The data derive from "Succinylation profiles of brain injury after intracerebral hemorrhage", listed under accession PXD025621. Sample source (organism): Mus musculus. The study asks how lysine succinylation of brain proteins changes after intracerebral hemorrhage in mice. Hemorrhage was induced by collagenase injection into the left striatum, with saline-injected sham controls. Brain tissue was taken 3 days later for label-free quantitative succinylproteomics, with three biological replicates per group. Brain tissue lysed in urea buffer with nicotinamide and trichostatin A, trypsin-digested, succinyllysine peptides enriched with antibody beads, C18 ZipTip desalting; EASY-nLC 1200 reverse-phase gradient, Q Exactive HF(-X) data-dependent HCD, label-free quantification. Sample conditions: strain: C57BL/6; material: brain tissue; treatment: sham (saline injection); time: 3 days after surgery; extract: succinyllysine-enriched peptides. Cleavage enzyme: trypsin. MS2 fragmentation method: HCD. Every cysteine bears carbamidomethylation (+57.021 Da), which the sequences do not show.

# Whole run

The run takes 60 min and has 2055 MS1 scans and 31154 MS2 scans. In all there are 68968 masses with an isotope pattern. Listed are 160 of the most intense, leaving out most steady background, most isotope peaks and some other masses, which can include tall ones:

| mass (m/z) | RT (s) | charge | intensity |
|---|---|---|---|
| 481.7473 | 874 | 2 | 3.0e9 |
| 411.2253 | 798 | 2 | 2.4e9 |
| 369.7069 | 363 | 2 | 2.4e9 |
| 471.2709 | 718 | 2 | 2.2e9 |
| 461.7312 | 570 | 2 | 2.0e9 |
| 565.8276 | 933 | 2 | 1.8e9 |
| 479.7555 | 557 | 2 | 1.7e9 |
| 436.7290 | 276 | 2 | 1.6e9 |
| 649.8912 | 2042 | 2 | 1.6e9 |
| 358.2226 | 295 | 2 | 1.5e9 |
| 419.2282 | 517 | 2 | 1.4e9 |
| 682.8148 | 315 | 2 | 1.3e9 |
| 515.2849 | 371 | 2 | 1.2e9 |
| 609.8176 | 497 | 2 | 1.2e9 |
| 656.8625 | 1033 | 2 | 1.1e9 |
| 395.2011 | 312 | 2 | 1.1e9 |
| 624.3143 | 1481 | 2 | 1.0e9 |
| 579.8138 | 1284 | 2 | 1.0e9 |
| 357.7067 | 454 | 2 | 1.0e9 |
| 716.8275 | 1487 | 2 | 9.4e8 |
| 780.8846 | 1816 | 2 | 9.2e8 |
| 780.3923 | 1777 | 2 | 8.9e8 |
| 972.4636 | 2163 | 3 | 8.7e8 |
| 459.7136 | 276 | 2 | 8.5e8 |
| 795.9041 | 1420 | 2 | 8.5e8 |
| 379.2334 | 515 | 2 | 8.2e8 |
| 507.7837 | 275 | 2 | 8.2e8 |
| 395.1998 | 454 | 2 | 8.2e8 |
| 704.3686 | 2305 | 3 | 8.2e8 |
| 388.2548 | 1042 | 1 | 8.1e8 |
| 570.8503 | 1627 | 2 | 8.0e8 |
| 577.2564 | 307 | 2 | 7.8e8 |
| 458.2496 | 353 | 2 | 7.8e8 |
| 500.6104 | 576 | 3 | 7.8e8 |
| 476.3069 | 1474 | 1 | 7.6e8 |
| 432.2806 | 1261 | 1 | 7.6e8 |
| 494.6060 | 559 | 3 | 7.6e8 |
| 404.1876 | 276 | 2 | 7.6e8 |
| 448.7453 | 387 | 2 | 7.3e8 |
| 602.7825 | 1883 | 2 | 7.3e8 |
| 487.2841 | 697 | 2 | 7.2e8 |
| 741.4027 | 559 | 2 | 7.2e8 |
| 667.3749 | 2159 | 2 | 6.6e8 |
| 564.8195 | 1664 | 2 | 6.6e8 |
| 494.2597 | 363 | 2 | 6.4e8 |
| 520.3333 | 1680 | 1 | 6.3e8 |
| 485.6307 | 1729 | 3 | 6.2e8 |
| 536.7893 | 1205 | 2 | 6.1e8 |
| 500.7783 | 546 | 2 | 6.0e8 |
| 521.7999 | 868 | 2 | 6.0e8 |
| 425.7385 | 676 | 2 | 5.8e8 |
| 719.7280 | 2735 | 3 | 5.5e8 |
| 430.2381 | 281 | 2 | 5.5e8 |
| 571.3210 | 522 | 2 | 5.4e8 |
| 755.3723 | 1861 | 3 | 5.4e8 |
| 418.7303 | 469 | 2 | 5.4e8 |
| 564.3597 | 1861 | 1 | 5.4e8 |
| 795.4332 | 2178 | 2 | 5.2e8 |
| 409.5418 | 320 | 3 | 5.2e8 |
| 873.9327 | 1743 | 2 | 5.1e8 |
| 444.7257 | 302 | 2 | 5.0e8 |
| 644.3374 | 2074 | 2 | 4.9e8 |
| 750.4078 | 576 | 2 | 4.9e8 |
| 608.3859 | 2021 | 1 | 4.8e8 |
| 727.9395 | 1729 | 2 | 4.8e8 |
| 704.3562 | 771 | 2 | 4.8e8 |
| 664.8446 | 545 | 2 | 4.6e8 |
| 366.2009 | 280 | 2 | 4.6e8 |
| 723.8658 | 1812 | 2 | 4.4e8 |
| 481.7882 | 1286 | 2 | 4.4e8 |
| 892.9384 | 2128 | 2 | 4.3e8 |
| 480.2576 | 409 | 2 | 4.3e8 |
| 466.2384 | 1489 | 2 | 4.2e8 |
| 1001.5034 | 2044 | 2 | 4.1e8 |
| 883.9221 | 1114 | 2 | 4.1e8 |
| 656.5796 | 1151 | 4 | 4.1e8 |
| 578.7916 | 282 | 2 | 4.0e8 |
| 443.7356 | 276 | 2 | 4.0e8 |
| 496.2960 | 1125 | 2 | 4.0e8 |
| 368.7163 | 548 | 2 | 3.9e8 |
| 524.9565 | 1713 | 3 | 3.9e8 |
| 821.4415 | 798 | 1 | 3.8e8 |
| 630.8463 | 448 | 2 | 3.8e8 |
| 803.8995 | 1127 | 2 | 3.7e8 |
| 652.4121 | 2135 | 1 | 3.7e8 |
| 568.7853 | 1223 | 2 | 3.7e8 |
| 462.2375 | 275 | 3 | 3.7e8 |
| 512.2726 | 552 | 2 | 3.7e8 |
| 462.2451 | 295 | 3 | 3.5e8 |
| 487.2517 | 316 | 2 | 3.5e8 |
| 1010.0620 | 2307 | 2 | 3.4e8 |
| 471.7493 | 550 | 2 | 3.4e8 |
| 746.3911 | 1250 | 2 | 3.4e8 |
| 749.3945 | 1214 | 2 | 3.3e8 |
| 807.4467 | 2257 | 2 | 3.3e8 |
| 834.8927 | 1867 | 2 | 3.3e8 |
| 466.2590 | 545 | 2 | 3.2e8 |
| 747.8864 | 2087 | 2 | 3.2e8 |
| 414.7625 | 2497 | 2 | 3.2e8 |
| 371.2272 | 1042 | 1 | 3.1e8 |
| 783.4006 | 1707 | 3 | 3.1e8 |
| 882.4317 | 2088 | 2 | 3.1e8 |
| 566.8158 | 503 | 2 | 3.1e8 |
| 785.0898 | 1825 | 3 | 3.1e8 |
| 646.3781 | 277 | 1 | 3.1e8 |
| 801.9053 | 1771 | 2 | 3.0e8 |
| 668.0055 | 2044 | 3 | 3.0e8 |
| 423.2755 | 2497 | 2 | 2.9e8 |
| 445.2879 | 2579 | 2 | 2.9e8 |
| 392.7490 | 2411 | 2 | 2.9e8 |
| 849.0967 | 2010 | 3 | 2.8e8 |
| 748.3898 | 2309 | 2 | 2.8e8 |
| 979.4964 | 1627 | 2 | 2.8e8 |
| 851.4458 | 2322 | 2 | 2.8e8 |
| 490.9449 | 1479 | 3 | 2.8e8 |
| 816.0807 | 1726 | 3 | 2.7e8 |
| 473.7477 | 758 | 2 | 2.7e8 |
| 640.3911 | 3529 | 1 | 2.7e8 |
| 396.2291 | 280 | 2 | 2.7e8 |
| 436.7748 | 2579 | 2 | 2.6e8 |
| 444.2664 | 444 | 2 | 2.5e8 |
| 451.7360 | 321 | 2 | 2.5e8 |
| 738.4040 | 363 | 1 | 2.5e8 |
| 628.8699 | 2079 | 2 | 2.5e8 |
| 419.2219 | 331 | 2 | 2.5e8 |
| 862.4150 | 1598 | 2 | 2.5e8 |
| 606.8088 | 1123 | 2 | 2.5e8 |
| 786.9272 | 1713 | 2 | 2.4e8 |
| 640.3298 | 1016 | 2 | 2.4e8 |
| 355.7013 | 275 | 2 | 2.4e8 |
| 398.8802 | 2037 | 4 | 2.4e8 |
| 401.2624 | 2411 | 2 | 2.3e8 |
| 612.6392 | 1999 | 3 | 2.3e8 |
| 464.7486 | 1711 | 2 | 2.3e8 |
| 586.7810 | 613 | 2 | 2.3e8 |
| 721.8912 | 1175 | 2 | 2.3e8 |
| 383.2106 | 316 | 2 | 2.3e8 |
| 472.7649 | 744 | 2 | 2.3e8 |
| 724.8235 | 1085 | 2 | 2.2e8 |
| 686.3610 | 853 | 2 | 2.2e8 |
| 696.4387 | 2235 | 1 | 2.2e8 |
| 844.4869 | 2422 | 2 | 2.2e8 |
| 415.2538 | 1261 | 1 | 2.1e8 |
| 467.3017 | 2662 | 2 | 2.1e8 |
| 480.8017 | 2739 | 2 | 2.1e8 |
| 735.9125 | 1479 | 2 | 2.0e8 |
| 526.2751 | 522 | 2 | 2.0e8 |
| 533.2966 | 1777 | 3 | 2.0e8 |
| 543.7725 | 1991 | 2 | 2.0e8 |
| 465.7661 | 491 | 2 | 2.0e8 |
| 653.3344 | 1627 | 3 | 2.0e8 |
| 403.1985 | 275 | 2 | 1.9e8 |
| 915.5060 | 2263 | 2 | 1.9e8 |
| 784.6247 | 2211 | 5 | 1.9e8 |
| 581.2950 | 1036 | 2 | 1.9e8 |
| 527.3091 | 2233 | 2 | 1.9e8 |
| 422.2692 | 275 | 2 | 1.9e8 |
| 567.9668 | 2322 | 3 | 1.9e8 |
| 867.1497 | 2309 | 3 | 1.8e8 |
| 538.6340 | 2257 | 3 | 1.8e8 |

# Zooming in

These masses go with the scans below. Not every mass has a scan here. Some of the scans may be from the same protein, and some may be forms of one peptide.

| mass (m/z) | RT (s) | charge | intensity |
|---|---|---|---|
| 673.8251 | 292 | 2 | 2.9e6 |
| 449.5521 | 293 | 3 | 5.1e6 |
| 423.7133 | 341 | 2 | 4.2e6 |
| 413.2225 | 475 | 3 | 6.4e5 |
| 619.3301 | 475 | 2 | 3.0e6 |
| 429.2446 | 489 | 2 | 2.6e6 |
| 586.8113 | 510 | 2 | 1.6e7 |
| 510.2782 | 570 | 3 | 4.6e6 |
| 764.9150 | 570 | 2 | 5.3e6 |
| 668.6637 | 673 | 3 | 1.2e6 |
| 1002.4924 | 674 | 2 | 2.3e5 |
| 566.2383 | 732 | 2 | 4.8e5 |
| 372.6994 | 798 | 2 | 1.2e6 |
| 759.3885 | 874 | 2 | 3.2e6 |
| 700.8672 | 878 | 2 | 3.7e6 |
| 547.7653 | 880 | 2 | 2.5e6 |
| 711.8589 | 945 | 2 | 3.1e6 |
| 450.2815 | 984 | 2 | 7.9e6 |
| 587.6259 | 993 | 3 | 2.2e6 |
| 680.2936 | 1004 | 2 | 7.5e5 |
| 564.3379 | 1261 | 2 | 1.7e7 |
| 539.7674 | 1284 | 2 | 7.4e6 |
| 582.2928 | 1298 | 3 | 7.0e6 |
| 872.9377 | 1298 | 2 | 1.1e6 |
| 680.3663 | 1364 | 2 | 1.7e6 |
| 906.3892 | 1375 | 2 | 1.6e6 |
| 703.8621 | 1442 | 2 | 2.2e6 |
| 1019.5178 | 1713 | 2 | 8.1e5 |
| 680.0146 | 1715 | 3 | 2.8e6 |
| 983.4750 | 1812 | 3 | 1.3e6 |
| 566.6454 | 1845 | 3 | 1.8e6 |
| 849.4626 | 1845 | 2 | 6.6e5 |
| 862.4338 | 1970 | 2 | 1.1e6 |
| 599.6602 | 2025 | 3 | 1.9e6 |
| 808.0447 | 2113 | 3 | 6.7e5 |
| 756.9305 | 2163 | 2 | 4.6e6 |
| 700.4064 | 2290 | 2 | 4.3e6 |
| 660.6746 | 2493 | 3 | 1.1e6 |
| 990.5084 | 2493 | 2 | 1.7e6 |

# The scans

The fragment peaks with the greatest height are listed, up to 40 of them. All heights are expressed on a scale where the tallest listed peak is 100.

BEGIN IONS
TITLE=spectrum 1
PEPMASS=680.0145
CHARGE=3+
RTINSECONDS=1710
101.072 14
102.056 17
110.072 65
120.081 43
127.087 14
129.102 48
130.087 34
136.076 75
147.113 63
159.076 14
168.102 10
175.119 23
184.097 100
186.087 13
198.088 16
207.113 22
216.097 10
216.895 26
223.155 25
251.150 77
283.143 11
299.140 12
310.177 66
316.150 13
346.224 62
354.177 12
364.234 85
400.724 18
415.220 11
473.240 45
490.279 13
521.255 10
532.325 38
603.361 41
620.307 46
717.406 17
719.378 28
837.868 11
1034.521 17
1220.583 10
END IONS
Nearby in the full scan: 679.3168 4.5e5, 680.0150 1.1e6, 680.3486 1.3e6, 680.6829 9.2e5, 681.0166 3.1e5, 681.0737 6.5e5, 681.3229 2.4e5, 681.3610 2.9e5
Ions assigned: 147.113 = y1, 310.177 = y2, 473.240 = y3, 620.307 = y4, 719.378 = y5, 1034.521 = y7, 1220.583 = y9, 251.150 = b2, 364.234 = b3, 532.325 = b5, 603.361 = b6, 717.406 = b7, 129.102 = y1-H2O, 130.087 = y1-NH3, 346.224 = b3-H2O, 400.724 = b8-H2O++, 223.155 = a2, 159.076 = internal TG, 186.087 = internal AN, 198.088 = internal NT-H2O, 216.097 = internal NT, 316.150 = internal SK[+100.0160], 354.177 = internal PAAN, 415.220 = internal SK[+100.0160]V, 102.056 = imm. E, 110.072 = imm. H, 120.081 = imm. F, 136.076 = imm. Y
Sequence: HLIPAANTGESK[+100.0160]VFYYK [very strong]

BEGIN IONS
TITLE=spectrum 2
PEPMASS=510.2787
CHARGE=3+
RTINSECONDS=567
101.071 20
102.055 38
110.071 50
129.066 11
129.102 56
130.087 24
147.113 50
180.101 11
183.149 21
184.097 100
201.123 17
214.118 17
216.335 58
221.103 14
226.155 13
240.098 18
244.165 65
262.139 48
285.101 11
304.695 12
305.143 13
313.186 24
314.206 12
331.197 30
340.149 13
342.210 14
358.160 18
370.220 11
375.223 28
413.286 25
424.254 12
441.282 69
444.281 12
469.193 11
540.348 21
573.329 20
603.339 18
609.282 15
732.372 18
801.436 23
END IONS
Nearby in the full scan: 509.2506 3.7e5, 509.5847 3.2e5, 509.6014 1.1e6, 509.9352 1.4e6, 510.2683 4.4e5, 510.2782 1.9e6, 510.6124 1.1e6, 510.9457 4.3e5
Ions assigned: 147.113 = y1, 262.139 = y2, 375.223 = y3, 603.339 = y4, 732.372 = y5, 342.210 = b3, 441.282 = b4, 540.348 = b5, 129.102 = y1-H2O, 130.087 = y1-NH3, 424.254 = b4-NH3, 413.286 = a4, 313.186 = internal VNV, 101.071 = imm. Q, 102.055 = imm. E
Sequence: KVNVVEQEK[+100.0160]IDK [very strong]

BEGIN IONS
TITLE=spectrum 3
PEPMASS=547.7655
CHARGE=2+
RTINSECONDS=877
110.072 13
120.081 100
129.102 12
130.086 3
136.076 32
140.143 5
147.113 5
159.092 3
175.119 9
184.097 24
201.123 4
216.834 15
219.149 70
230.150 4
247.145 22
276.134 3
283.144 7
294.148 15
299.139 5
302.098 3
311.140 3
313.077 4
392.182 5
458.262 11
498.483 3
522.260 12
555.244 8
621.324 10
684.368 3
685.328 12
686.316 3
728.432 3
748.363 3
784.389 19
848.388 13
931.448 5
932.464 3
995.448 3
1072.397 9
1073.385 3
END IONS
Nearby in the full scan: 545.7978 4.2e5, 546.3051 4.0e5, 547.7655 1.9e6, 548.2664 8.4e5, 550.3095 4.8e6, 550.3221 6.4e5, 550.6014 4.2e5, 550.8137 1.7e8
Ions assigned: 147.113 = y1, 294.148 = y2, 522.260 = y3, 685.328 = y4, 848.388 = y5, 995.448 = y6, 247.145 = b2, 129.102 = y1-H2O, 130.086 = y1-NH3, 230.150 = y2-CH4SO, 458.262 = y3-CH4SO, 621.324 = y4-CH4SO, 784.389 = y5-CH4SO, 219.149 = a2, 283.144 = internal FY-CO, 311.140 = internal FY, 392.182 = internal YK[+100.0160], 555.244 = internal YYK[+100.0160], 120.081 = imm. F, 136.076 = imm. Y
Sequence: VFYYK[+100.0160]M[+15.9949]K [very strong]

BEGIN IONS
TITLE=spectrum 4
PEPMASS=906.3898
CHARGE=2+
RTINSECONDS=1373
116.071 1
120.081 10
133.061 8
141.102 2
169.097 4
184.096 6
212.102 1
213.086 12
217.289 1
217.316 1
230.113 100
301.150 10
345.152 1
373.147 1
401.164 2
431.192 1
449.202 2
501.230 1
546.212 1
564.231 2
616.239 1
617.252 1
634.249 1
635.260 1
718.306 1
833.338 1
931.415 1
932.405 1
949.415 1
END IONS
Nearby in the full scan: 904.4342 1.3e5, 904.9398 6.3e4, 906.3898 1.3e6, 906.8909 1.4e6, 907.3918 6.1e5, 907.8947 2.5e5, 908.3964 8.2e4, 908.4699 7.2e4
Ions assigned: 133.061 = y1, 230.113 = y2, 301.150 = y3, 449.202 = b3, 564.231 = b4, 635.260 = b5, 212.102 = y2-H2O, 213.086 = y2-NH3, 431.192 = b3-H2O, 617.252 = b5-H2O, 718.306 = b6-H2O, 931.415 = b8-H2O, 932.405 = b8-NH3, 141.102 = internal AP-CO, 169.097 = internal AP, 401.164 = internal GK[+100.0160]D, 120.081 = imm. F
Sequence: YGK[+100.0160]DATNVGDEGGFAPN [weak]

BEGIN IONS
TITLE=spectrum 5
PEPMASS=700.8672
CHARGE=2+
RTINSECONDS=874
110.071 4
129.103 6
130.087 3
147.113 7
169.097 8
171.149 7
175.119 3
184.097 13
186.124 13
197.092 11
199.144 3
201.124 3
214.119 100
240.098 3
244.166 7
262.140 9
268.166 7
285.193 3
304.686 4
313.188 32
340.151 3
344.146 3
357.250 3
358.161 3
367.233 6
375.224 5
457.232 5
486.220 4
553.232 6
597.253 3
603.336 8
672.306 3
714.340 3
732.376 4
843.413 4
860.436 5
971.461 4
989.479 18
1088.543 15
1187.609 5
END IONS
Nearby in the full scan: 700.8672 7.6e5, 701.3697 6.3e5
Against scan 2, this peptide measures about 128.09 Da lighter. Shared peaks include that scan's y1, y2, y3, y4 and y5. Shifted by that mass: that scan's b3 to 214.119 (b2 here), b4 to 313.188 (b3 here).
Ions assigned: 147.113 = y1, 262.140 = y2, 375.224 = y3, 603.336 = y4, 732.376 = y5, 860.436 = y6, 989.479 = y7, 1088.543 = y8, 1187.609 = y9, 214.119 = b2, 313.188 = b3, 129.103 = y1-H2O, 130.087 = y1-NH3, 843.413 = y6-NH3, 971.461 = y7-H2O, 197.092 = b2-NH3, 186.124 = a2, 285.193 = a3, 171.149 = internal VV-CO, 199.144 = internal VV, 340.151 = internal EK[+100.0160]-H2O, 358.161 = internal EK[+100.0160], 457.232 = internal K[+100.0160]ID, 486.220 = internal QEK[+100.0160]
Sequence: VNVVEQEK[+100.0160]IDK [very strong]

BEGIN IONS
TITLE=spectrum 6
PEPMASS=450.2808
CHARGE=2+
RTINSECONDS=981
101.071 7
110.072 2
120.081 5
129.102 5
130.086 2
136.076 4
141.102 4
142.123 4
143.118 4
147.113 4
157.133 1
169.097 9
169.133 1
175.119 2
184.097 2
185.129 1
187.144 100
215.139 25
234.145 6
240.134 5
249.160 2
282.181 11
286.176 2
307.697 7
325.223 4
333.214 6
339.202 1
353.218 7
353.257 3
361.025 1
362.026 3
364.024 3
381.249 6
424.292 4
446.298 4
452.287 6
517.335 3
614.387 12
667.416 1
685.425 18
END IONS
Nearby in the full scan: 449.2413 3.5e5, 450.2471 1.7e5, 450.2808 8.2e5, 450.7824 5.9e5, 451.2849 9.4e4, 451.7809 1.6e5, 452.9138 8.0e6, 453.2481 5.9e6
Ions assigned: 147.113 = y1, 234.145 = y2, 333.214 = y3, 446.298 = y4, 517.335 = y5, 614.387 = y6, 307.697 = y6++, 685.425 = y7, 215.139 = b2, 286.176 = b3, 129.102 = y1-H2O, 130.086 = y1-NH3, 667.416 = y7-H2O, 187.144 = a2, 141.102 = internal AP-CO, 157.133 = internal IA-CO, 169.097 = internal AP, 185.129 = internal IA, 240.134 = internal APA, 282.181 = internal IAP, 353.218 = internal IAPA, 381.249 = internal PALV
Sequence: TIAPALVSK [very strong]

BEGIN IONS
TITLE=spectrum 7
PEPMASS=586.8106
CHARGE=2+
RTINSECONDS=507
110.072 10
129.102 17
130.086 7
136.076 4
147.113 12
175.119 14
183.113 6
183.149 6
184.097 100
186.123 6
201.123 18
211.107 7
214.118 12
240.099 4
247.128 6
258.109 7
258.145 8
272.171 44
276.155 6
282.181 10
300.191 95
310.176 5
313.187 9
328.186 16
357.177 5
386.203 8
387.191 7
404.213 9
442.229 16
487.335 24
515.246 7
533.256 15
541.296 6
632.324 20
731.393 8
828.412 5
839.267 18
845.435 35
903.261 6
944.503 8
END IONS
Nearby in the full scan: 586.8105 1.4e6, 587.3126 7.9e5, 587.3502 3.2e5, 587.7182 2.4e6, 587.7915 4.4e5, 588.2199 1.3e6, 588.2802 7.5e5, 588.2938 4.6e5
Ions assigned: 147.113 = y1, 276.155 = y2, 404.213 = y3, 533.256 = y4, 632.324 = y5, 731.393 = y6, 845.435 = y7, 944.503 = y8, 328.186 = b2, 442.229 = b3, 541.296 = b4, 129.102 = y1-H2O, 130.086 = y1-NH3, 258.145 = y2-H2O, 386.203 = y3-H2O, 387.191 = y3-NH3, 515.246 = y4-H2O, 828.412 = y7-NH3, 310.176 = b2-H2O, 201.123 = a1, 300.191 = a2, 186.123 = internal VN-CO, 214.118 = internal VN, 240.099 = internal EQ-H2O, 258.109 = internal EQ, 313.187 = internal VNV, 357.177 = internal VEQ
Sequence: K[+100.0160]VNVVEQEK [very strong]

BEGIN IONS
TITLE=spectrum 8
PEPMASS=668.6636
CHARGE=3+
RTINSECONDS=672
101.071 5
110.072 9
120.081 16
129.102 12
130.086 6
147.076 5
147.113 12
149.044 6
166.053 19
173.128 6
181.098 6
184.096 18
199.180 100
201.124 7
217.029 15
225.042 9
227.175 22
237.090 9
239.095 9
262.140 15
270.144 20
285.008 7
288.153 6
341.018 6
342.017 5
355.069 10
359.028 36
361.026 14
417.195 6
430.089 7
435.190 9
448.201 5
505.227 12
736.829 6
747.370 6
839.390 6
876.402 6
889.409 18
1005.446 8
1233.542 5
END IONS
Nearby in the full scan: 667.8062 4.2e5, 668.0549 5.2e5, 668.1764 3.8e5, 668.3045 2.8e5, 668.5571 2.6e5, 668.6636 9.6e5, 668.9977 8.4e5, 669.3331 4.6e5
Ions assigned: 147.113 = y1, 262.140 = y2, 448.201 = y4, 505.227 = y5, 747.370 = y7, 876.402 = y8, 1005.446 = y9, 1233.542 = y10, 889.409 = y15++, 227.175 = b2, 129.102 = y1-H2O, 130.086 = y1-NH3, 736.829 = y12-H2O++, 199.180 = a2, 173.128 = internal IS-CO, 201.124 = internal IS, 270.144 = internal ISS-H2O, 288.153 = internal ISS, 417.195 = internal SSIE, 101.071 = imm. Q
Sequence: IISSIEQK[+100.0160]EENKGGEDK [very strong]

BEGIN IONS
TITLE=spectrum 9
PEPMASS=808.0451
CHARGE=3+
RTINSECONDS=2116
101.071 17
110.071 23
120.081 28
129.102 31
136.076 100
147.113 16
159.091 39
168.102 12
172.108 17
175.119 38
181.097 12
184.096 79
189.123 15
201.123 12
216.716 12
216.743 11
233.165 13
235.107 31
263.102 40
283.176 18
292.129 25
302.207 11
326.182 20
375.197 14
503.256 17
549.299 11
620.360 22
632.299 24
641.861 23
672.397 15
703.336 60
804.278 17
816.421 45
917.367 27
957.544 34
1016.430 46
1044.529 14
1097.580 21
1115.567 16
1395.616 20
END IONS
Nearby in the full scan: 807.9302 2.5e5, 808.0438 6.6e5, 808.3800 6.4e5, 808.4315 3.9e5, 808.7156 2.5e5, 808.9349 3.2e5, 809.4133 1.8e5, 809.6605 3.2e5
Ions assigned: 175.119 = y1, 375.197 = y3, 503.256 = y4, 632.299 = y5, 703.336 = y6, 816.421 = y7, 1044.529 = y8, 1115.567 = y9, 804.278 = b6, 917.367 = b7, 1016.430 = b8, 292.129 = internal YQ, 101.071 = imm. Q, 136.076 = imm. Y
Sequence: [+42.0106]-MDDREDLVYQAK[+100.0160]LAEQAER [very strong]

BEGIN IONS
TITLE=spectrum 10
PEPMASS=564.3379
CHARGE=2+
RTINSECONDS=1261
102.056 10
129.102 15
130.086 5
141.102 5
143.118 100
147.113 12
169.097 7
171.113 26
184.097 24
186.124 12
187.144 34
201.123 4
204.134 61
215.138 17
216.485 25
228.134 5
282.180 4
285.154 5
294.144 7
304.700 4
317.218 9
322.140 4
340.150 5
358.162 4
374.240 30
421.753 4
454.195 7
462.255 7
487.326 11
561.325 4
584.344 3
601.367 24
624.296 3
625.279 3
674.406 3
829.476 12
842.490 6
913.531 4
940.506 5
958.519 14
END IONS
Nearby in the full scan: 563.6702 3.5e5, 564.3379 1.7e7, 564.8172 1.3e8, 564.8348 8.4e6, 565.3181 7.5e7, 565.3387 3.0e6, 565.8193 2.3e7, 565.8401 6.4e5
Relative to scan 6, this peptide measures about 228.11 Da heavier. Shared peaks include scan 6's b2 and y1. Moved by the same mass, divided by the ion's charge: scan 6's y2 to 462.255 (y3 here), y3 to 561.325 (y4 here), y4 to 674.406 (y5 here), y6 to 842.490 (y7 here), y6++ to 421.753 (y7++ here).
Ions assigned: 147.113 = y1, 462.255 = y3, 561.325 = y4, 674.406 = y5, 842.490 = y7, 421.753 = y7++, 913.531 = y8, 215.138 = b2, 129.102 = y1-H2O, 130.086 = y1-NH3, 187.144 = a2
Sequence: TIAPALVSK[+100.0160]K [very strong]

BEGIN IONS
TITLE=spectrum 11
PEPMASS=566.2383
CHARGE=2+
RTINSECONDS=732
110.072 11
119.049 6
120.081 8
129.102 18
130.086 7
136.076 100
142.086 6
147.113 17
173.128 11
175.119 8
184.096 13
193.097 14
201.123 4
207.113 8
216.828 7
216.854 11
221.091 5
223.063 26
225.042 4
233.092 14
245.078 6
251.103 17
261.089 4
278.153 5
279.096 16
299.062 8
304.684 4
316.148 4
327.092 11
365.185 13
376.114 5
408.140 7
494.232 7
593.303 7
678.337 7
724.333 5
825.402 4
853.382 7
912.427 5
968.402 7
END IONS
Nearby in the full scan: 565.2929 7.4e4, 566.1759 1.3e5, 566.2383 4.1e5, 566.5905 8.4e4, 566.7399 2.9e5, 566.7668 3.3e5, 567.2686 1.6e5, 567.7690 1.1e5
Ions assigned: 147.113 = y1, 278.153 = y2, 365.185 = y3, 494.232 = y4, 593.303 = y5, 724.333 = y6, 853.382 = y7, 968.402 = y8, 279.096 = b2, 408.140 = b3, 129.102 = y1-H2O, 130.086 = y1-NH3, 261.089 = b2-H2O, 251.103 = a2, 245.078 = internal DE, 316.148 = internal VES, 376.114 = internal DEM, 136.076 = imm. Y
Sequence: YDEMVESMK [very strong]

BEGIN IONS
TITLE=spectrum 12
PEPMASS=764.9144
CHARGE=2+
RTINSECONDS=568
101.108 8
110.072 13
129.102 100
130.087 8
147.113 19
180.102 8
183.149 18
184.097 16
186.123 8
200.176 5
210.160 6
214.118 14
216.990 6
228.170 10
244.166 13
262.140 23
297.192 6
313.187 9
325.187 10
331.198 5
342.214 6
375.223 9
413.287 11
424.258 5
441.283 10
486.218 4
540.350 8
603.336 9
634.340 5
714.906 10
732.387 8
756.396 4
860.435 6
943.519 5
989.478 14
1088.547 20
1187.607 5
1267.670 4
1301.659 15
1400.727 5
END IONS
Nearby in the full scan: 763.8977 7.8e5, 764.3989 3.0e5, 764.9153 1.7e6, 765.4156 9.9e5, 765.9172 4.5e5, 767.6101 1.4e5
Same neutral mass as scan 2, at another charge and at about the same time. Shared peaks include scan 2's b3, b4, b5, y1, y2, y3 and y4.
Ions assigned: 147.113 = y1, 262.140 = y2, 375.223 = y3, 603.336 = y4, 860.435 = y6, 989.478 = y7, 1088.547 = y8, 1187.607 = y9, 1301.659 = y10, 1400.727 = y11, 228.170 = b2, 342.214 = b3, 441.283 = b4, 540.350 = b5, 129.102 = y1-H2O, 130.087 = y1-NH3, 210.160 = b2-H2O, 325.187 = b3-NH3, 424.258 = b4-NH3, 101.108 = a1, 200.176 = a2, 413.287 = a4, 756.396 = precursor-NH3++, 186.123 = internal VN-CO, 214.118 = internal VN, 313.187 = internal VNV, 486.218 = internal QEK[+100.0160]
Sequence: KVNVVEQEK[+100.0160]IDK [very strong]

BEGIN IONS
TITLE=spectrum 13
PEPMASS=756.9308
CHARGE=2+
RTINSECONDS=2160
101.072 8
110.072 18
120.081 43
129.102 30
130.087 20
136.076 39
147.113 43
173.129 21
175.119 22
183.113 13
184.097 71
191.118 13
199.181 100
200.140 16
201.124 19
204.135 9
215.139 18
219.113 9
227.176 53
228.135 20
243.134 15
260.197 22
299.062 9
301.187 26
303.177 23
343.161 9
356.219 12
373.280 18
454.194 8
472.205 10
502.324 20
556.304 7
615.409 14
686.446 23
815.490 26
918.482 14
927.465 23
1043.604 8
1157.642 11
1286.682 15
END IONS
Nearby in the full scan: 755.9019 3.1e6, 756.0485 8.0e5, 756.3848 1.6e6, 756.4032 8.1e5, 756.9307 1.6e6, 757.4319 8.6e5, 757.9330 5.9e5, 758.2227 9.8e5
Ions assigned: 147.113 = y1, 260.197 = y2, 373.280 = y3, 502.324 = y4, 615.409 = y5, 686.446 = y6, 815.490 = y7, 1043.604 = y8, 1157.642 = y9, 1286.682 = y10, 227.176 = b2, 356.219 = b3, 129.102 = y1-H2O, 130.087 = y1-NH3, 199.181 = a2, 215.139 = internal LE-CO, 243.134 = internal LE, 343.161 = internal NK[+100.0160], 454.194 = internal ENK[+100.0160]-H2O, 472.205 = internal ENK[+100.0160]
Sequence: ILENK[+100.0160]EALELLK [strong]

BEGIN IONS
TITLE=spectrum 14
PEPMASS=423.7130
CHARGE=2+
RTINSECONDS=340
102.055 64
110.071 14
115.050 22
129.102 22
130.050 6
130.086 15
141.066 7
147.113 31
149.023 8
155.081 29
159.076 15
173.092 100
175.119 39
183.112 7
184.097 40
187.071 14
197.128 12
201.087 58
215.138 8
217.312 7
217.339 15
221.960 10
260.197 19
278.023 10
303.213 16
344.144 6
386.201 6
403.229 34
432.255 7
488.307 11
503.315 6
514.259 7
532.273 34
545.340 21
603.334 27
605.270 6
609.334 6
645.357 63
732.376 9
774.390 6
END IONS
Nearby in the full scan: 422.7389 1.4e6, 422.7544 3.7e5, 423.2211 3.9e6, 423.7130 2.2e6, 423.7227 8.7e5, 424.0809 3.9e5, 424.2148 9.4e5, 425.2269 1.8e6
Ions assigned: 147.113 = y1, 260.197 = y2, 488.307 = y3, 603.334 = y4, 732.376 = y5, 115.050 = b2, 129.102 = y1-H2O, 130.086 = y1-NH3, 386.201 = y6-H2O++, 102.055 = imm. E
Sequence: GGEDK[+100.0160]LK [very strong]

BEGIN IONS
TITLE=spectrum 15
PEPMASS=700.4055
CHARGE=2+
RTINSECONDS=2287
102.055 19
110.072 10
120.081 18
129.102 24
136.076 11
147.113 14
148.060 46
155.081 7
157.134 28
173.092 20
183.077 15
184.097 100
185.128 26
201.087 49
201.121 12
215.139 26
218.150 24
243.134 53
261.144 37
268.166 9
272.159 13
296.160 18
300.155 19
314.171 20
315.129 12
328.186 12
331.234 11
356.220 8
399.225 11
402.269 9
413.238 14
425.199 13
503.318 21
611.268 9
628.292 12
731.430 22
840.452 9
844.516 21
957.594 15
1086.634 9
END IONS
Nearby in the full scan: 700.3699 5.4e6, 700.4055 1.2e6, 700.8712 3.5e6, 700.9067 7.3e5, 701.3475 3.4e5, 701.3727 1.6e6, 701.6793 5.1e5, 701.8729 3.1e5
Ions assigned: 147.113 = y1, 218.150 = y2, 331.234 = y3, 402.269 = y4, 503.318 = y5, 731.430 = y6, 844.516 = y7, 957.594 = y8, 1086.634 = y9, 201.087 = b2, 314.171 = b3, 129.102 = y1-H2O, 201.121 = y2-NH3, 183.077 = b2-H2O, 296.160 = b3-H2O, 425.199 = b4-H2O, 102.055 = a1, 173.092 = a2, 356.220 = internal LEL
Sequence: EALELLK[+100.0160]TAIAK [very strong]

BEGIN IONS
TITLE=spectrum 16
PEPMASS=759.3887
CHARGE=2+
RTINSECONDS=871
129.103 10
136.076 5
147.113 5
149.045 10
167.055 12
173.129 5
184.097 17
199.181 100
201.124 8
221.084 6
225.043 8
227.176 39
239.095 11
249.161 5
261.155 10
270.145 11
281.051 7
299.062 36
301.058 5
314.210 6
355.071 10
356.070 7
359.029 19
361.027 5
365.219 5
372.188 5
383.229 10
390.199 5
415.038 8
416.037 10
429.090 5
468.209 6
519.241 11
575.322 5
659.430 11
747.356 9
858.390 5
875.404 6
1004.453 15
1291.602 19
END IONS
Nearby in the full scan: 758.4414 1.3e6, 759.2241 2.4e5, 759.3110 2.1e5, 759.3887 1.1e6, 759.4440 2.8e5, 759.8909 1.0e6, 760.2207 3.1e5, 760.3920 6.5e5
Relative to scan 8, this peptide measures about 486.21 Da lighter. Shared peaks include scan 8's b2 and y1. Moved by the same mass: scan 8's y8 to 390.199 (y3 here), y9 to 519.241 (y4 here).
Ions assigned: 147.113 = y1, 261.155 = y2, 390.199 = y3, 519.241 = y4, 747.356 = y5, 875.404 = y6, 1004.453 = y7, 1291.602 = y10, 227.176 = b2, 314.210 = b3, 129.103 = y1-H2O, 372.188 = y3-H2O, 858.390 = y6-NH3, 383.229 = b4-H2O, 199.181 = a2, 173.129 = internal IS-CO, 201.124 = internal IS
Sequence: IISSIEQK[+100.0160]EENK [very strong]

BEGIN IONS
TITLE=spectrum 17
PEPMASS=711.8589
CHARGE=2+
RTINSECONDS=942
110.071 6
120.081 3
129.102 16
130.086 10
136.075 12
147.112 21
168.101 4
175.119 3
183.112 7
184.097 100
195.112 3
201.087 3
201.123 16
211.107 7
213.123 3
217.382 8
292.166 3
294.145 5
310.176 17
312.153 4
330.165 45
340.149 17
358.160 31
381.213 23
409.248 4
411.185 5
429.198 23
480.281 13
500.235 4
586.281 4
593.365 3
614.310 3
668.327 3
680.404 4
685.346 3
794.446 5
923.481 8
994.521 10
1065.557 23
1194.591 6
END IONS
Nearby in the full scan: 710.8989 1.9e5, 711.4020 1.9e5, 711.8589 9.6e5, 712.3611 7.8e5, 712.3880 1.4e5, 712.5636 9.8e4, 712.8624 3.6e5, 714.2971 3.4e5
Ions assigned: 147.112 = y1, 310.176 = y2, 381.213 = y3, 480.281 = y4, 593.365 = y5, 794.446 = y7, 923.481 = y8, 994.521 = y9, 1065.557 = y10, 1194.591 = y11, 358.160 = b2, 429.198 = b3, 500.235 = b4, 129.102 = y1-H2O, 130.086 = y1-NH3, 292.166 = y2-H2O, 340.149 = b2-H2O, 411.185 = b3-H2O, 201.123 = a1, 330.165 = a2, 201.087 = internal EA, 136.075 = imm. Y
Sequence: K[+100.0160]EAAENSLVAYK [very strong]

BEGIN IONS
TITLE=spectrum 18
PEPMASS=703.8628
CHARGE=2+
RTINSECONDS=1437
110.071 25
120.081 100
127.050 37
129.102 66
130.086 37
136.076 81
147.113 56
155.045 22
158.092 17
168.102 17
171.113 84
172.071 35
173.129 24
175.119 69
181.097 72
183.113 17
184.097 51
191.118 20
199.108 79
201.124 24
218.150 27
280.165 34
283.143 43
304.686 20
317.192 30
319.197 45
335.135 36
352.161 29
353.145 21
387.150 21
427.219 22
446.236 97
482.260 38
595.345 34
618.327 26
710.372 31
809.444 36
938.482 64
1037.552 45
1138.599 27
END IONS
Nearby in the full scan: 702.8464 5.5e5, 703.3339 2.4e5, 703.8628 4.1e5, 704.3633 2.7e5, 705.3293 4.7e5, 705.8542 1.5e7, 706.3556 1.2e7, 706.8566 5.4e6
Ions assigned: 147.113 = y1, 218.150 = y2, 319.197 = y3, 482.260 = y4, 595.345 = y5, 710.372 = y6, 809.444 = y7, 938.482 = y8, 1037.552 = y9, 1138.599 = y10, 618.327 = y11++, 172.071 = b2, 129.102 = y1-H2O, 130.086 = y1-NH3, 201.124 = y2-NH3, 155.045 = b2-NH3, 352.161 = b4-H2O, 353.145 = b4-NH3, 171.113 = internal PT-CO, 181.097 = internal PT-H2O, 199.108 = internal PT, 427.219 = internal PTVE, 136.076 = imm. Y
Sequence: GNPTVEVDLYTAK [very strong]

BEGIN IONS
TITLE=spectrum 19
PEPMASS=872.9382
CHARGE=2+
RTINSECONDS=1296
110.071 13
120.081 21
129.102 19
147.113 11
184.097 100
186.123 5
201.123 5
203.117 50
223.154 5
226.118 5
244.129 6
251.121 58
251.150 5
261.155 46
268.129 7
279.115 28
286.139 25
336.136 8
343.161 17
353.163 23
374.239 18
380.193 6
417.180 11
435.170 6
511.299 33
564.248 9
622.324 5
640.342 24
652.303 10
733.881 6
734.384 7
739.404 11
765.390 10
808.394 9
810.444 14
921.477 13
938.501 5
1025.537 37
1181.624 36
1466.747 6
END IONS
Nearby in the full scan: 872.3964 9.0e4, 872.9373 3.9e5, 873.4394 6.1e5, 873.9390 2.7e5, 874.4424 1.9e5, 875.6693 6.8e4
Ions assigned: 147.113 = y1, 261.155 = y2, 374.239 = y3, 511.299 = y4, 640.342 = y5, 739.404 = y6, 810.444 = y7, 938.501 = y8, 1025.537 = y9, 1181.624 = y11, 1466.747 = y13, 733.881 = y13++, 279.115 = b2, 336.136 = b3, 564.248 = b4, 129.102 = y1-H2O, 244.129 = y2-NH3, 622.324 = y5-H2O, 921.477 = y8-NH3, 251.121 = a2, 223.154 = internal HI-CO, 251.150 = internal HI, 286.139 = internal GK[+100.0160], 343.161 = internal GK[+100.0160]G, 380.193 = internal EHI, 417.180 = internal MGK[+100.0160], 110.071 = imm. H, 120.081 = imm. F, 734.384 = y13++ isotope
Sequence: FMGK[+100.0160]GVSQAVEHINK [very strong]

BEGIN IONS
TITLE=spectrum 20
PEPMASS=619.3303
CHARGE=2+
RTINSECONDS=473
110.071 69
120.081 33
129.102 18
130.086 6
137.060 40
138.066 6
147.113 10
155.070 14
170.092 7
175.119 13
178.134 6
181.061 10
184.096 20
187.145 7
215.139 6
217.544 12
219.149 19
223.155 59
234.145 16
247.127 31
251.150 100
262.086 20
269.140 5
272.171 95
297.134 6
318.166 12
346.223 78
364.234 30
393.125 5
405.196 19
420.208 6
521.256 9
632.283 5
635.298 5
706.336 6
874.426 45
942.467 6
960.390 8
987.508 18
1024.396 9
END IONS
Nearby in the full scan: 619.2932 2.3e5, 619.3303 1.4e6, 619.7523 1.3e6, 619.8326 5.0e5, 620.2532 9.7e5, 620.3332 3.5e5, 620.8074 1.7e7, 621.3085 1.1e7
Relative to scan 1, this peptide measures about 800.38 Da lighter. Recurring here: scan 1's b2, b3 and y1. Moved by the same mass: scan 1's y7 to 234.145 (y2 here), y9 to 420.208 (y4 here).
Ions assigned: 147.113 = y1, 234.145 = y2, 420.208 = y4, 521.256 = y5, 635.298 = y6, 706.336 = y7, 874.426 = y9, 987.508 = y10, 251.150 = b2, 364.234 = b3, 129.102 = y1-H2O, 130.086 = y1-NH3, 346.223 = b3-H2O, 223.155 = a2, 110.071 = imm. H
Sequence: HLIPAANTGESK [very strong]

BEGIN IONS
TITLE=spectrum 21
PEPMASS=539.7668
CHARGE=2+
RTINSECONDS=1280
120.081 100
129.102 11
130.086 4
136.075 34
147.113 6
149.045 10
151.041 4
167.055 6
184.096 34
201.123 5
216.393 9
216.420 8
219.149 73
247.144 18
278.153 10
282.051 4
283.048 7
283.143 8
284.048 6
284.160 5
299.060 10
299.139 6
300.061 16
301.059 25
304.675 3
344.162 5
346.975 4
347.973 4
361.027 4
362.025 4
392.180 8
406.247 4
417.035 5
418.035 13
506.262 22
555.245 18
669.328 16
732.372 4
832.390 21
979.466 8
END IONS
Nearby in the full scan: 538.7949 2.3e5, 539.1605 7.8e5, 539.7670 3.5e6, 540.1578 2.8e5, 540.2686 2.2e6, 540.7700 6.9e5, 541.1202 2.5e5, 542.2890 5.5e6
Compared with scan 3, the neutral mass is about 16.00 Da lighter. Recurring here: scan 3's b2 and y1. Moved by the same mass: scan 3's y2 to 278.153, y3 to 506.262, y4 to 669.328, y5 to 832.390, y6 to 979.466.
Ions assigned: 147.113 = y1, 278.153 = y2, 506.262 = y3, 669.328 = y4, 832.390 = y5, 979.466 = y6, 247.144 = b2, 129.102 = y1-H2O, 130.086 = y1-NH3, 219.149 = a2, 392.180 = internal YK[+100.0160], 555.245 = internal YYK[+100.0160], 120.081 = imm. F, 136.075 = imm. Y
Sequence: VFYYK[+100.0160]MK [very strong]

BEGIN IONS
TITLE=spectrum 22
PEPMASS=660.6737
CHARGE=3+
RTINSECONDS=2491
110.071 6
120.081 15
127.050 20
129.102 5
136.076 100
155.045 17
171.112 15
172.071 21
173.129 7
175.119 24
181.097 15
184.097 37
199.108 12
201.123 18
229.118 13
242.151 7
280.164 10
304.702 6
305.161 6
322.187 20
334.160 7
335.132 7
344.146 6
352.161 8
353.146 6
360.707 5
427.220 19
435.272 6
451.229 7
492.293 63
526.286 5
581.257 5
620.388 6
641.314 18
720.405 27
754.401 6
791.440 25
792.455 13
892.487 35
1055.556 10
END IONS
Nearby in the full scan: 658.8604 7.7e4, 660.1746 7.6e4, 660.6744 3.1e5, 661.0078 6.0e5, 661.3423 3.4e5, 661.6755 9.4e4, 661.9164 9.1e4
Compared with scan 18, the neutral mass is about 573.29 Da heavier. Shared peaks include that scan's b2. Shifted by that mass: scan 18's y1 to 720.405 (y5 here), y2 to 791.440 (y6 here), y3 to 892.487 (y7 here), y4 to 1055.556 (y8 here).
Ions assigned: 175.119 = y1, 322.187 = y2, 435.272 = y3, 492.293 = y4, 720.405 = y5, 360.707 = y5++, 791.440 = y6, 892.487 = y7, 1055.556 = y8, 172.071 = b2, 305.161 = y2-NH3, 155.045 = b2-NH3, 352.161 = b4-H2O, 353.146 = b4-NH3, 451.229 = b5-H2O, 581.257 = b6-NH3, 171.112 = internal GL, 173.129 = internal TV-CO, 181.097 = internal PT-H2O, 199.108 = internal PT, 201.123 = internal TV, 229.118 = internal VE, 344.146 = internal EVD, 427.220 = internal PTVE, 526.286 = internal PTVEV, 641.314 = internal PTVEVD, 120.081 = imm. F, 136.076 = imm. Y
Sequence: GNPTVEVDLYTAK[+100.0160]GLFR [very strong]

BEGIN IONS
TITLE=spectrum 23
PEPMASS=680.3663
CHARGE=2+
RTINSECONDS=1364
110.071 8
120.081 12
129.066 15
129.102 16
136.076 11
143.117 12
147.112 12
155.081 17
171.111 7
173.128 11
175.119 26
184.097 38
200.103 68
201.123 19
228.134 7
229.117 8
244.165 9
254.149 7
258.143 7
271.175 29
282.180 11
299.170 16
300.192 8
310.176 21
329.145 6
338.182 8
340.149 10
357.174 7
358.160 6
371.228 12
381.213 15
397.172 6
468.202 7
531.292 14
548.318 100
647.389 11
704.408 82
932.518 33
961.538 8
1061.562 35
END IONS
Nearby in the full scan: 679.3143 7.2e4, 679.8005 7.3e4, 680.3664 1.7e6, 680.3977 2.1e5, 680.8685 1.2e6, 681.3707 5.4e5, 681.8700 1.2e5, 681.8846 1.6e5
Ions assigned: 175.119 = y1, 338.182 = y2, 548.318 = y4, 647.389 = y5, 704.408 = y6, 932.518 = y7, 1061.562 = y8, 129.066 = b2, 200.103 = b3, 299.170 = b4, 357.174 = b7++, 271.175 = a4, 143.117 = internal AV-CO, 171.111 = internal AV, 201.123 = internal VE-CO, 228.134 = internal GAV, 229.117 = internal VE, 254.149 = internal GVP, 340.149 = internal EK[+100.0160]-H2O, 358.160 = internal EK[+100.0160], 136.076 = imm. Y
Sequence: AGAVEK[+100.0160]GVPLYR [very strong]

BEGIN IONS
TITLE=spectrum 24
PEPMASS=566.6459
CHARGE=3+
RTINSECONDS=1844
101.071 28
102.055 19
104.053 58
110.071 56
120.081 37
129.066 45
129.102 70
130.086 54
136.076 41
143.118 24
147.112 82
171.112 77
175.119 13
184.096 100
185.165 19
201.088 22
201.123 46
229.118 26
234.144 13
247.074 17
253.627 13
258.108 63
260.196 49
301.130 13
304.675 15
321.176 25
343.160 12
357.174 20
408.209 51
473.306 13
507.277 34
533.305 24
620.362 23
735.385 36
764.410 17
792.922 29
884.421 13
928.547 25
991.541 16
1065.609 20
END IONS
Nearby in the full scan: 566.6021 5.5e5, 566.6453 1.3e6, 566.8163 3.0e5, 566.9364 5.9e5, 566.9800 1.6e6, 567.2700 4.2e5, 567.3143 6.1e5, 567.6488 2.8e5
Ions assigned: 147.112 = y1, 260.196 = y2, 473.306 = y4, 928.547 = y7, 1065.609 = y8, 533.305 = y8++, 764.410 = y12++, 792.922 = y13++, 171.112 = b2, 884.421 = b8, 129.102 = y1-H2O, 130.086 = y1-NH3, 143.118 = a2, 258.108 = internal GAE, 357.174 = internal GAEV, 102.055 = imm. E, 110.071 = imm. H, 136.076 = imm. Y
Sequence: IGAEVYHNLK[+100.0160]NVIK [very strong]

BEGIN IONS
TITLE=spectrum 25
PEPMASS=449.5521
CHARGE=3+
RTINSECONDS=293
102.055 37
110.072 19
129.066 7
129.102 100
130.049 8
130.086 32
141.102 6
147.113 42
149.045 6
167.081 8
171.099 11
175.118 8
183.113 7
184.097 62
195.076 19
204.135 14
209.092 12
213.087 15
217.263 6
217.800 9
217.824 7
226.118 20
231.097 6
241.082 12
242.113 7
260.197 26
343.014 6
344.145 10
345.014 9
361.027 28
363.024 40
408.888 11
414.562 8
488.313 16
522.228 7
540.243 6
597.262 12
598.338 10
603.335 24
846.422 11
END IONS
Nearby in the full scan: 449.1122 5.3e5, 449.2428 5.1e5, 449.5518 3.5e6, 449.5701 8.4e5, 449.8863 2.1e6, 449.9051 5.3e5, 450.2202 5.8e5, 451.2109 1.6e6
Relative to scan 14, the neutral mass is about 500.22 Da heavier. Shared peaks include scan 14's y1, y2, y3 and y4.
Ions assigned: 147.113 = y1, 260.197 = y2, 488.313 = y3, 603.335 = y4, 846.422 = y7, 129.102 = y1-H2O, 130.086 = y1-NH3, 241.082 = b2-H2O, 242.113 = b4-H2O++, 540.243 = b5-H2O, 597.262 = b6-H2O, 102.055 = a1, 231.097 = a2
Sequence: EENKGGEDK[+100.0160]LK [very strong]

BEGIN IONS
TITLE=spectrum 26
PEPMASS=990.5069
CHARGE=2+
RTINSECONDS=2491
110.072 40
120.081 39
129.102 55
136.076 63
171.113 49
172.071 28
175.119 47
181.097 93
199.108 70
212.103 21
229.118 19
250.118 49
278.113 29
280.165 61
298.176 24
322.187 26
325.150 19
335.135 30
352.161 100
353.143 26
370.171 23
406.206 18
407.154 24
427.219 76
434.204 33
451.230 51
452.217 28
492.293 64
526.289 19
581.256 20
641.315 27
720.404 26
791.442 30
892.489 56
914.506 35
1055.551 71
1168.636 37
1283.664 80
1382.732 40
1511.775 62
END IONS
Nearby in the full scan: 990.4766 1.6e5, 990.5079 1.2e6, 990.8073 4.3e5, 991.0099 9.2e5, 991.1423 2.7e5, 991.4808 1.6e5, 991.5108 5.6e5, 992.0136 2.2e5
The same neutral mass as scan 22, at another charge and at about the same time. The peaks in common include that scan's b2, y1, y2, y4, y5, y6, y7 and y8.
Ions assigned: 175.119 = y1, 322.187 = y2, 492.293 = y4, 720.404 = y5, 791.442 = y6, 892.489 = y7, 1055.551 = y8, 1168.636 = y9, 1283.664 = y10, 1382.732 = y11, 1511.775 = y12, 172.071 = b2, 370.171 = b4, 352.161 = b4-H2O, 353.143 = b4-NH3, 451.230 = b5-H2O, 452.217 = b5-NH3, 581.256 = b6-NH3, 171.113 = internal GL, 181.097 = internal PT-H2O, 199.108 = internal PT, 212.103 = internal NP, 229.118 = internal VE, 280.165 = internal PTV-H2O, 298.176 = internal PTV, 427.219 = internal PTVE, 526.289 = internal PTVEV, 641.315 = internal PTVEVD, 120.081 = imm. F, 136.076 = imm. Y
Sequence: GNPTVEVDLYTAK[+100.0160]GLFR [very strong]

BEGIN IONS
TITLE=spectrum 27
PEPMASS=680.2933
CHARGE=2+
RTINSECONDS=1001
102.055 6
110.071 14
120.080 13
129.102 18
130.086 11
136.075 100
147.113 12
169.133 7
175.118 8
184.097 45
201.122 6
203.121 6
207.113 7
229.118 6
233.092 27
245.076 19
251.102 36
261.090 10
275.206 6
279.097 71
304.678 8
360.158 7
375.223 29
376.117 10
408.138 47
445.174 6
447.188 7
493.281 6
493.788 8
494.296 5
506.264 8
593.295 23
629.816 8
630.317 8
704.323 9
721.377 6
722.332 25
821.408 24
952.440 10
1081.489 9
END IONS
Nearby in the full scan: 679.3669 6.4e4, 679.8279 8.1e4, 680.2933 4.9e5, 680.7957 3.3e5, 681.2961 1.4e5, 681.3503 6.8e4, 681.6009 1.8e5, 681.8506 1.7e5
Relative to scan 11, the neutral mass is about 228.11 Da heavier. Shared peaks include scan 11's b2, b3 and y1. Moved by the same mass: that scan's y2 to 506.264 (y3 here), y3 to 593.295 (y4 here), y4 to 722.332 (y5 here), y5 to 821.408 (y6 here), y6 to 952.440 (y7 here).
Ions assigned: 147.113 = y1, 375.223 = y2, 506.264 = y3, 593.295 = y4, 722.332 = y5, 821.408 = y6, 952.440 = y7, 1081.489 = y8, 279.097 = b2, 408.138 = b3, 129.102 = y1-H2O, 130.086 = y1-NH3, 704.323 = y5-H2O, 261.090 = b2-H2O, 251.102 = a2, 201.122 = internal VE-CO, 229.118 = internal VE, 245.076 = internal DE, 360.158 = internal MK[+100.0160], 376.117 = internal DEM, 447.188 = internal SMK[+100.0160], 102.055 = imm. E, 136.075 = imm. Y
Sequence: YDEMVESMK[+100.0160]K [very strong]

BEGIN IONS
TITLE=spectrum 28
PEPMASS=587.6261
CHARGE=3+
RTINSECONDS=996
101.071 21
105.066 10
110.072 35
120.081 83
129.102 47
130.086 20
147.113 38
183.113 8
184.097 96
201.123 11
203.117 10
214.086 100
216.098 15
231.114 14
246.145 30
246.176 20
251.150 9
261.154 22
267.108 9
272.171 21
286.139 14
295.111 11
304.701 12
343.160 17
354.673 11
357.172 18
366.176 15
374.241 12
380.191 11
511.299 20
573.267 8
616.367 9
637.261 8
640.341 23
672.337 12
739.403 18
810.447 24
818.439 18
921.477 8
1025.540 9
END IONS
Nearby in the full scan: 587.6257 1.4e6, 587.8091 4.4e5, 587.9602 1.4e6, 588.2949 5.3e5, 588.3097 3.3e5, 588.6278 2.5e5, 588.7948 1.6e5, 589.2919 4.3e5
Compared with scan 19, the neutral mass is about 15.99 Da heavier. Recurring here: scan 19's y1, y2, y3, y4, y5, y6, y7 and y9. Moved by the same mass: that scan's b2 to 295.111.
Ions assigned: 147.113 = y1, 261.154 = y2, 374.241 = y3, 511.299 = y4, 640.341 = y5, 739.403 = y6, 810.447 = y7, 1025.540 = y9, 295.111 = b2, 637.261 = b5, 129.102 = y1-H2O, 130.086 = y1-NH3, 921.477 = y8-NH3, 231.114 = b2-CH4SO, 573.267 = b5-CH4SO, 672.337 = b6-CH4SO, 343.160 = internal GK[+100.0160]G, 366.176 = internal VEH, 380.191 = internal EHI, 101.071 = imm. Q, 110.072 = imm. H, 120.081 = imm. F
Sequence: FM[+15.9949]GK[+100.0160]GVSQAVEHINK [very strong]

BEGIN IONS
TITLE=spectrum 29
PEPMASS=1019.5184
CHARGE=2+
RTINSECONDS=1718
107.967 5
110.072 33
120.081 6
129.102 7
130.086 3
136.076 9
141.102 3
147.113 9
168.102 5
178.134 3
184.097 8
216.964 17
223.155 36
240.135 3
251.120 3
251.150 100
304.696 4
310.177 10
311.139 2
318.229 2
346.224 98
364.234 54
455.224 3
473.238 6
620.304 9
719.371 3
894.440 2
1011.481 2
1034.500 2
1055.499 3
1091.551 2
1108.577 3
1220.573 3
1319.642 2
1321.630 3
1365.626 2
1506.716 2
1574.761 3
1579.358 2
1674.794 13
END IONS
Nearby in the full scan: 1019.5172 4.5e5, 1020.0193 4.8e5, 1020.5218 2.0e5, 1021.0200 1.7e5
The same neutral mass as scan 1, in a different charge state and at about the same time. The peaks in common include scan 1's b3, y1, y2, y3, y4, y5, y7 and y9.
Ions assigned: 147.113 = y1, 310.177 = y2, 473.238 = y3, 620.304 = y4, 719.371 = y5, 1034.500 = y7, 1220.573 = y9, 1321.630 = y10, 1506.716 = y12, 1674.794 = y14, 894.440 = y15++, 251.150 = b2, 364.234 = b3, 1091.551 = b11, 1319.642 = b12, 129.102 = y1-H2O, 130.086 = y1-NH3, 346.224 = b3-H2O, 223.155 = a2, 240.135 = internal PAA, 311.139 = internal FY, 455.224 = internal PAANT, 110.072 = imm. H, 120.081 = imm. F, 136.076 = imm. Y
Sequence: HLIPAANTGESK[+100.0160]VFYYK [very strong]

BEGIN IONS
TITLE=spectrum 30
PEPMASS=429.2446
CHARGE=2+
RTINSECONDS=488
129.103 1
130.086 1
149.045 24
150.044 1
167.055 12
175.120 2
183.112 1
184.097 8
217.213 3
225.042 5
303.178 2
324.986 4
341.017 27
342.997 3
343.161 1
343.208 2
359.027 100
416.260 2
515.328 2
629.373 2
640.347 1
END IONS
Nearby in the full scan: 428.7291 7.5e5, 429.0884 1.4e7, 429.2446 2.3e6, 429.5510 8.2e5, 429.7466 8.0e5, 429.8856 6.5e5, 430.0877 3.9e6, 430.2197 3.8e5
Ions assigned: 175.120 = y1, 303.178 = y3, 416.260 = y4, 515.328 = y5, 629.373 = y6, 343.161 = b2
Sequence: K[+100.0160]NVIGAR [weak]

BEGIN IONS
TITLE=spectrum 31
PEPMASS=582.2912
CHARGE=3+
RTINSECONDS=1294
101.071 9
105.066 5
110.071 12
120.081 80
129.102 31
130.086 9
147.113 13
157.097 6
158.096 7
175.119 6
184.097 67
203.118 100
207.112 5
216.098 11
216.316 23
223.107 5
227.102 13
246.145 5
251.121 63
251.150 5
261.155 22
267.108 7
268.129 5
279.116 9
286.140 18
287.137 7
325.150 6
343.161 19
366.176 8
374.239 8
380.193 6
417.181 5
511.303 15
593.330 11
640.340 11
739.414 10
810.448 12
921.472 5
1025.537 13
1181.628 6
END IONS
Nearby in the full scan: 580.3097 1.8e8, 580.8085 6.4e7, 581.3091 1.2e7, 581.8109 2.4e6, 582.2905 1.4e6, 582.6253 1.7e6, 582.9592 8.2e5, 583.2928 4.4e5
Same neutral mass as scan 19, in a different charge state and at about the same time. Shared peaks include scan 19's y2, y3, y4, y5, y6, y7, y9 and y11.
Ions assigned: 147.113 = y1, 261.155 = y2, 374.239 = y3, 511.303 = y4, 640.340 = y5, 739.414 = y6, 810.448 = y7, 1025.537 = y9, 1181.628 = y11, 279.116 = b2, 129.102 = y1-H2O, 130.086 = y1-NH3, 921.472 = y8-NH3, 251.121 = a2, 157.097 = internal GV, 216.098 = internal SQ, 251.150 = internal HI, 267.108 = internal EH, 286.140 = internal GK[+100.0160], 287.137 = internal SQA, 343.161 = internal GK[+100.0160]G, 366.176 = internal VEH, 380.193 = internal EHI, 417.181 = internal MGK[+100.0160], 101.071 = imm. Q, 110.071 = imm. H, 120.081 = imm. F
Sequence: FMGK[+100.0160]GVSQAVEHINK [strong]

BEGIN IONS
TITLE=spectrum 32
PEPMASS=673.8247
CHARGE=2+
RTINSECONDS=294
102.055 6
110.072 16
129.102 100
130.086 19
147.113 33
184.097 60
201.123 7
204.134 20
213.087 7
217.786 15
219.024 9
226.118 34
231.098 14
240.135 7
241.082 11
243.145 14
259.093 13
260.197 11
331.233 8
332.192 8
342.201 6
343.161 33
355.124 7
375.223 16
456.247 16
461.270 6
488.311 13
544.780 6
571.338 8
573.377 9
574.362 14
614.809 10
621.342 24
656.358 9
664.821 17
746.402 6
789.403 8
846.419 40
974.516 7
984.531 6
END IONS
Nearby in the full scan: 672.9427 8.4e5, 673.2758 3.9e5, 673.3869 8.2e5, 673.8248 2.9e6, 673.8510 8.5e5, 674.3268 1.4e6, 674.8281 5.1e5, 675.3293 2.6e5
Same neutral mass as scan 25, in a different charge state and at about the same time. The peaks in common include that scan's y1, y2, y3 and y7.
Ions assigned: 147.113 = y1, 260.197 = y2, 488.311 = y3, 789.403 = y6, 846.419 = y7, 974.516 = y8, 544.780 = y9++, 259.093 = b2, 129.102 = y1-H2O, 130.086 = y1-NH3, 241.082 = b2-H2O, 355.124 = b3-H2O, 102.055 = a1, 231.098 = a2, 664.821 = precursor-H2O++, 243.145 = internal KGG
Sequence: EENKGGEDK[+100.0160]LK [very strong]

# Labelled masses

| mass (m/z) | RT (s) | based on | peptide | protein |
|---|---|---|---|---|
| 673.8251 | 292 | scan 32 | EENKGGEDK[+100.0160]LK | Ywhae |
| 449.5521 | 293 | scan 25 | EENKGGEDK[+100.0160]LK | Ywhae |
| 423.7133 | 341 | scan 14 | GGEDK[+100.0160]LK | Ywhae |
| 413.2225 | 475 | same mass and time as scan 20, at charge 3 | HLIPAANTGESK | Ywhae |
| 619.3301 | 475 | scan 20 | HLIPAANTGESK | Ywhae |
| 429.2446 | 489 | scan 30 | K[+100.0160]NVIGAR (only a guess) | Ywhae, if the peptide is right |
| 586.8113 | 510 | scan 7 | K[+100.0160]VNVVEQEK | Eno1 |
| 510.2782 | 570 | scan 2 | KVNVVEQEK[+100.0160]IDK | Eno1 |
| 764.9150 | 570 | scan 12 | KVNVVEQEK[+100.0160]IDK | Eno1 |
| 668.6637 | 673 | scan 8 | IISSIEQK[+100.0160]EENKGGEDK | Ywhae |
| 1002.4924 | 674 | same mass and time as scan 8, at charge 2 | IISSIEQK[+100.0160]EENKGGEDK | Ywhae |
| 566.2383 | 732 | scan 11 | YDEMVESMK | Ywhae |
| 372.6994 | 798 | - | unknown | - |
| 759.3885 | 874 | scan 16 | IISSIEQK[+100.0160]EENK | Ywhae |
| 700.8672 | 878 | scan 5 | VNVVEQEK[+100.0160]IDK | Eno1 |
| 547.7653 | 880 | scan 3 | VFYYK[+100.0160]M[+15.9949]K | Ywhae |
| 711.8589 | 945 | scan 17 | K[+100.0160]EAAENSLVAYK | Ywhae |
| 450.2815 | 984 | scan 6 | TIAPALVSK | Eno1 |
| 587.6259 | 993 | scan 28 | FM[+15.9949]GK[+100.0160]GVSQAVEHINK | Eno1 |
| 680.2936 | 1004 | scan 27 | YDEMVESMK[+100.0160]K | Ywhae |
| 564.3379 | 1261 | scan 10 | TIAPALVSK[+100.0160]K | Eno1 |
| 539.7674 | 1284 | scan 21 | VFYYK[+100.0160]MK | Ywhae |
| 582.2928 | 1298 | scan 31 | FMGK[+100.0160]GVSQAVEHINK | Eno1 |
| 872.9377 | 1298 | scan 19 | FMGK[+100.0160]GVSQAVEHINK | Eno1 |
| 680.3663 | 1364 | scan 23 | AGAVEK[+100.0160]GVPLYR | Eno1 |
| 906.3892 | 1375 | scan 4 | YGK[+100.0160]DATNVGDEGGFAPN (only a guess) | Eno1 (or a close relative), if the peptide is right |
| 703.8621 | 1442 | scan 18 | GNPTVEVDLYTAK | Eno1 (or a close relative) |
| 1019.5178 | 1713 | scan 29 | HLIPAANTGESK[+100.0160]VFYYK | Ywhae |
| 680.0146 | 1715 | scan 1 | HLIPAANTGESK[+100.0160]VFYYK | Ywhae |
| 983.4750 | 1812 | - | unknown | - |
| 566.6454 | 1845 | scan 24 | IGAEVYHNLK[+100.0160]NVIK | Eno1 |
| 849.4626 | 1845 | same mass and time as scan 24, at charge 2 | IGAEVYHNLK[+100.0160]NVIK | Eno1 |
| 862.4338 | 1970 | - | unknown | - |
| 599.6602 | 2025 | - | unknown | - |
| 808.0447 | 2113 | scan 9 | [+42.0106]-MDDREDLVYQAK[+100.0160]LAEQAER | Ywhae |
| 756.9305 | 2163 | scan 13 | ILENK[+100.0160]EALELLK | Eno1 |
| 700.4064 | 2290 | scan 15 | EALELLK[+100.0160]TAIAK | Eno1 |
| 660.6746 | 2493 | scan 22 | GNPTVEVDLYTAK[+100.0160]GLFR | Eno1 (or a close relative) |
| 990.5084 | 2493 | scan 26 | GNPTVEVDLYTAK[+100.0160]GLFR | Eno1 (or a close relative) |

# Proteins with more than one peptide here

- Scans 1, 3, 8, 9, 11, 14, 16, 17, 20, 21, 25, 27, 29 and 32: 11 peptides of 14-3-3 protein epsilon (Ywhae, P62259). These scans cover residues 1-29, 62-80, 107-125 and 142-153 of its 255 residues. Scan 30 may belong here too.
- Scans 2, 5, 6, 7, 10, 12, 13, 15, 18, 19, 22, 23, 24, 26, 28 and 31: 12 peptides of Alpha-enolase (Eno1, P17182). These scans cover residues 16-32, 57-92, 121-132, 184-197 and 217-233 of its 434 residues. 2 of the peptides could also come from a close relative. Scan 4 may belong here too.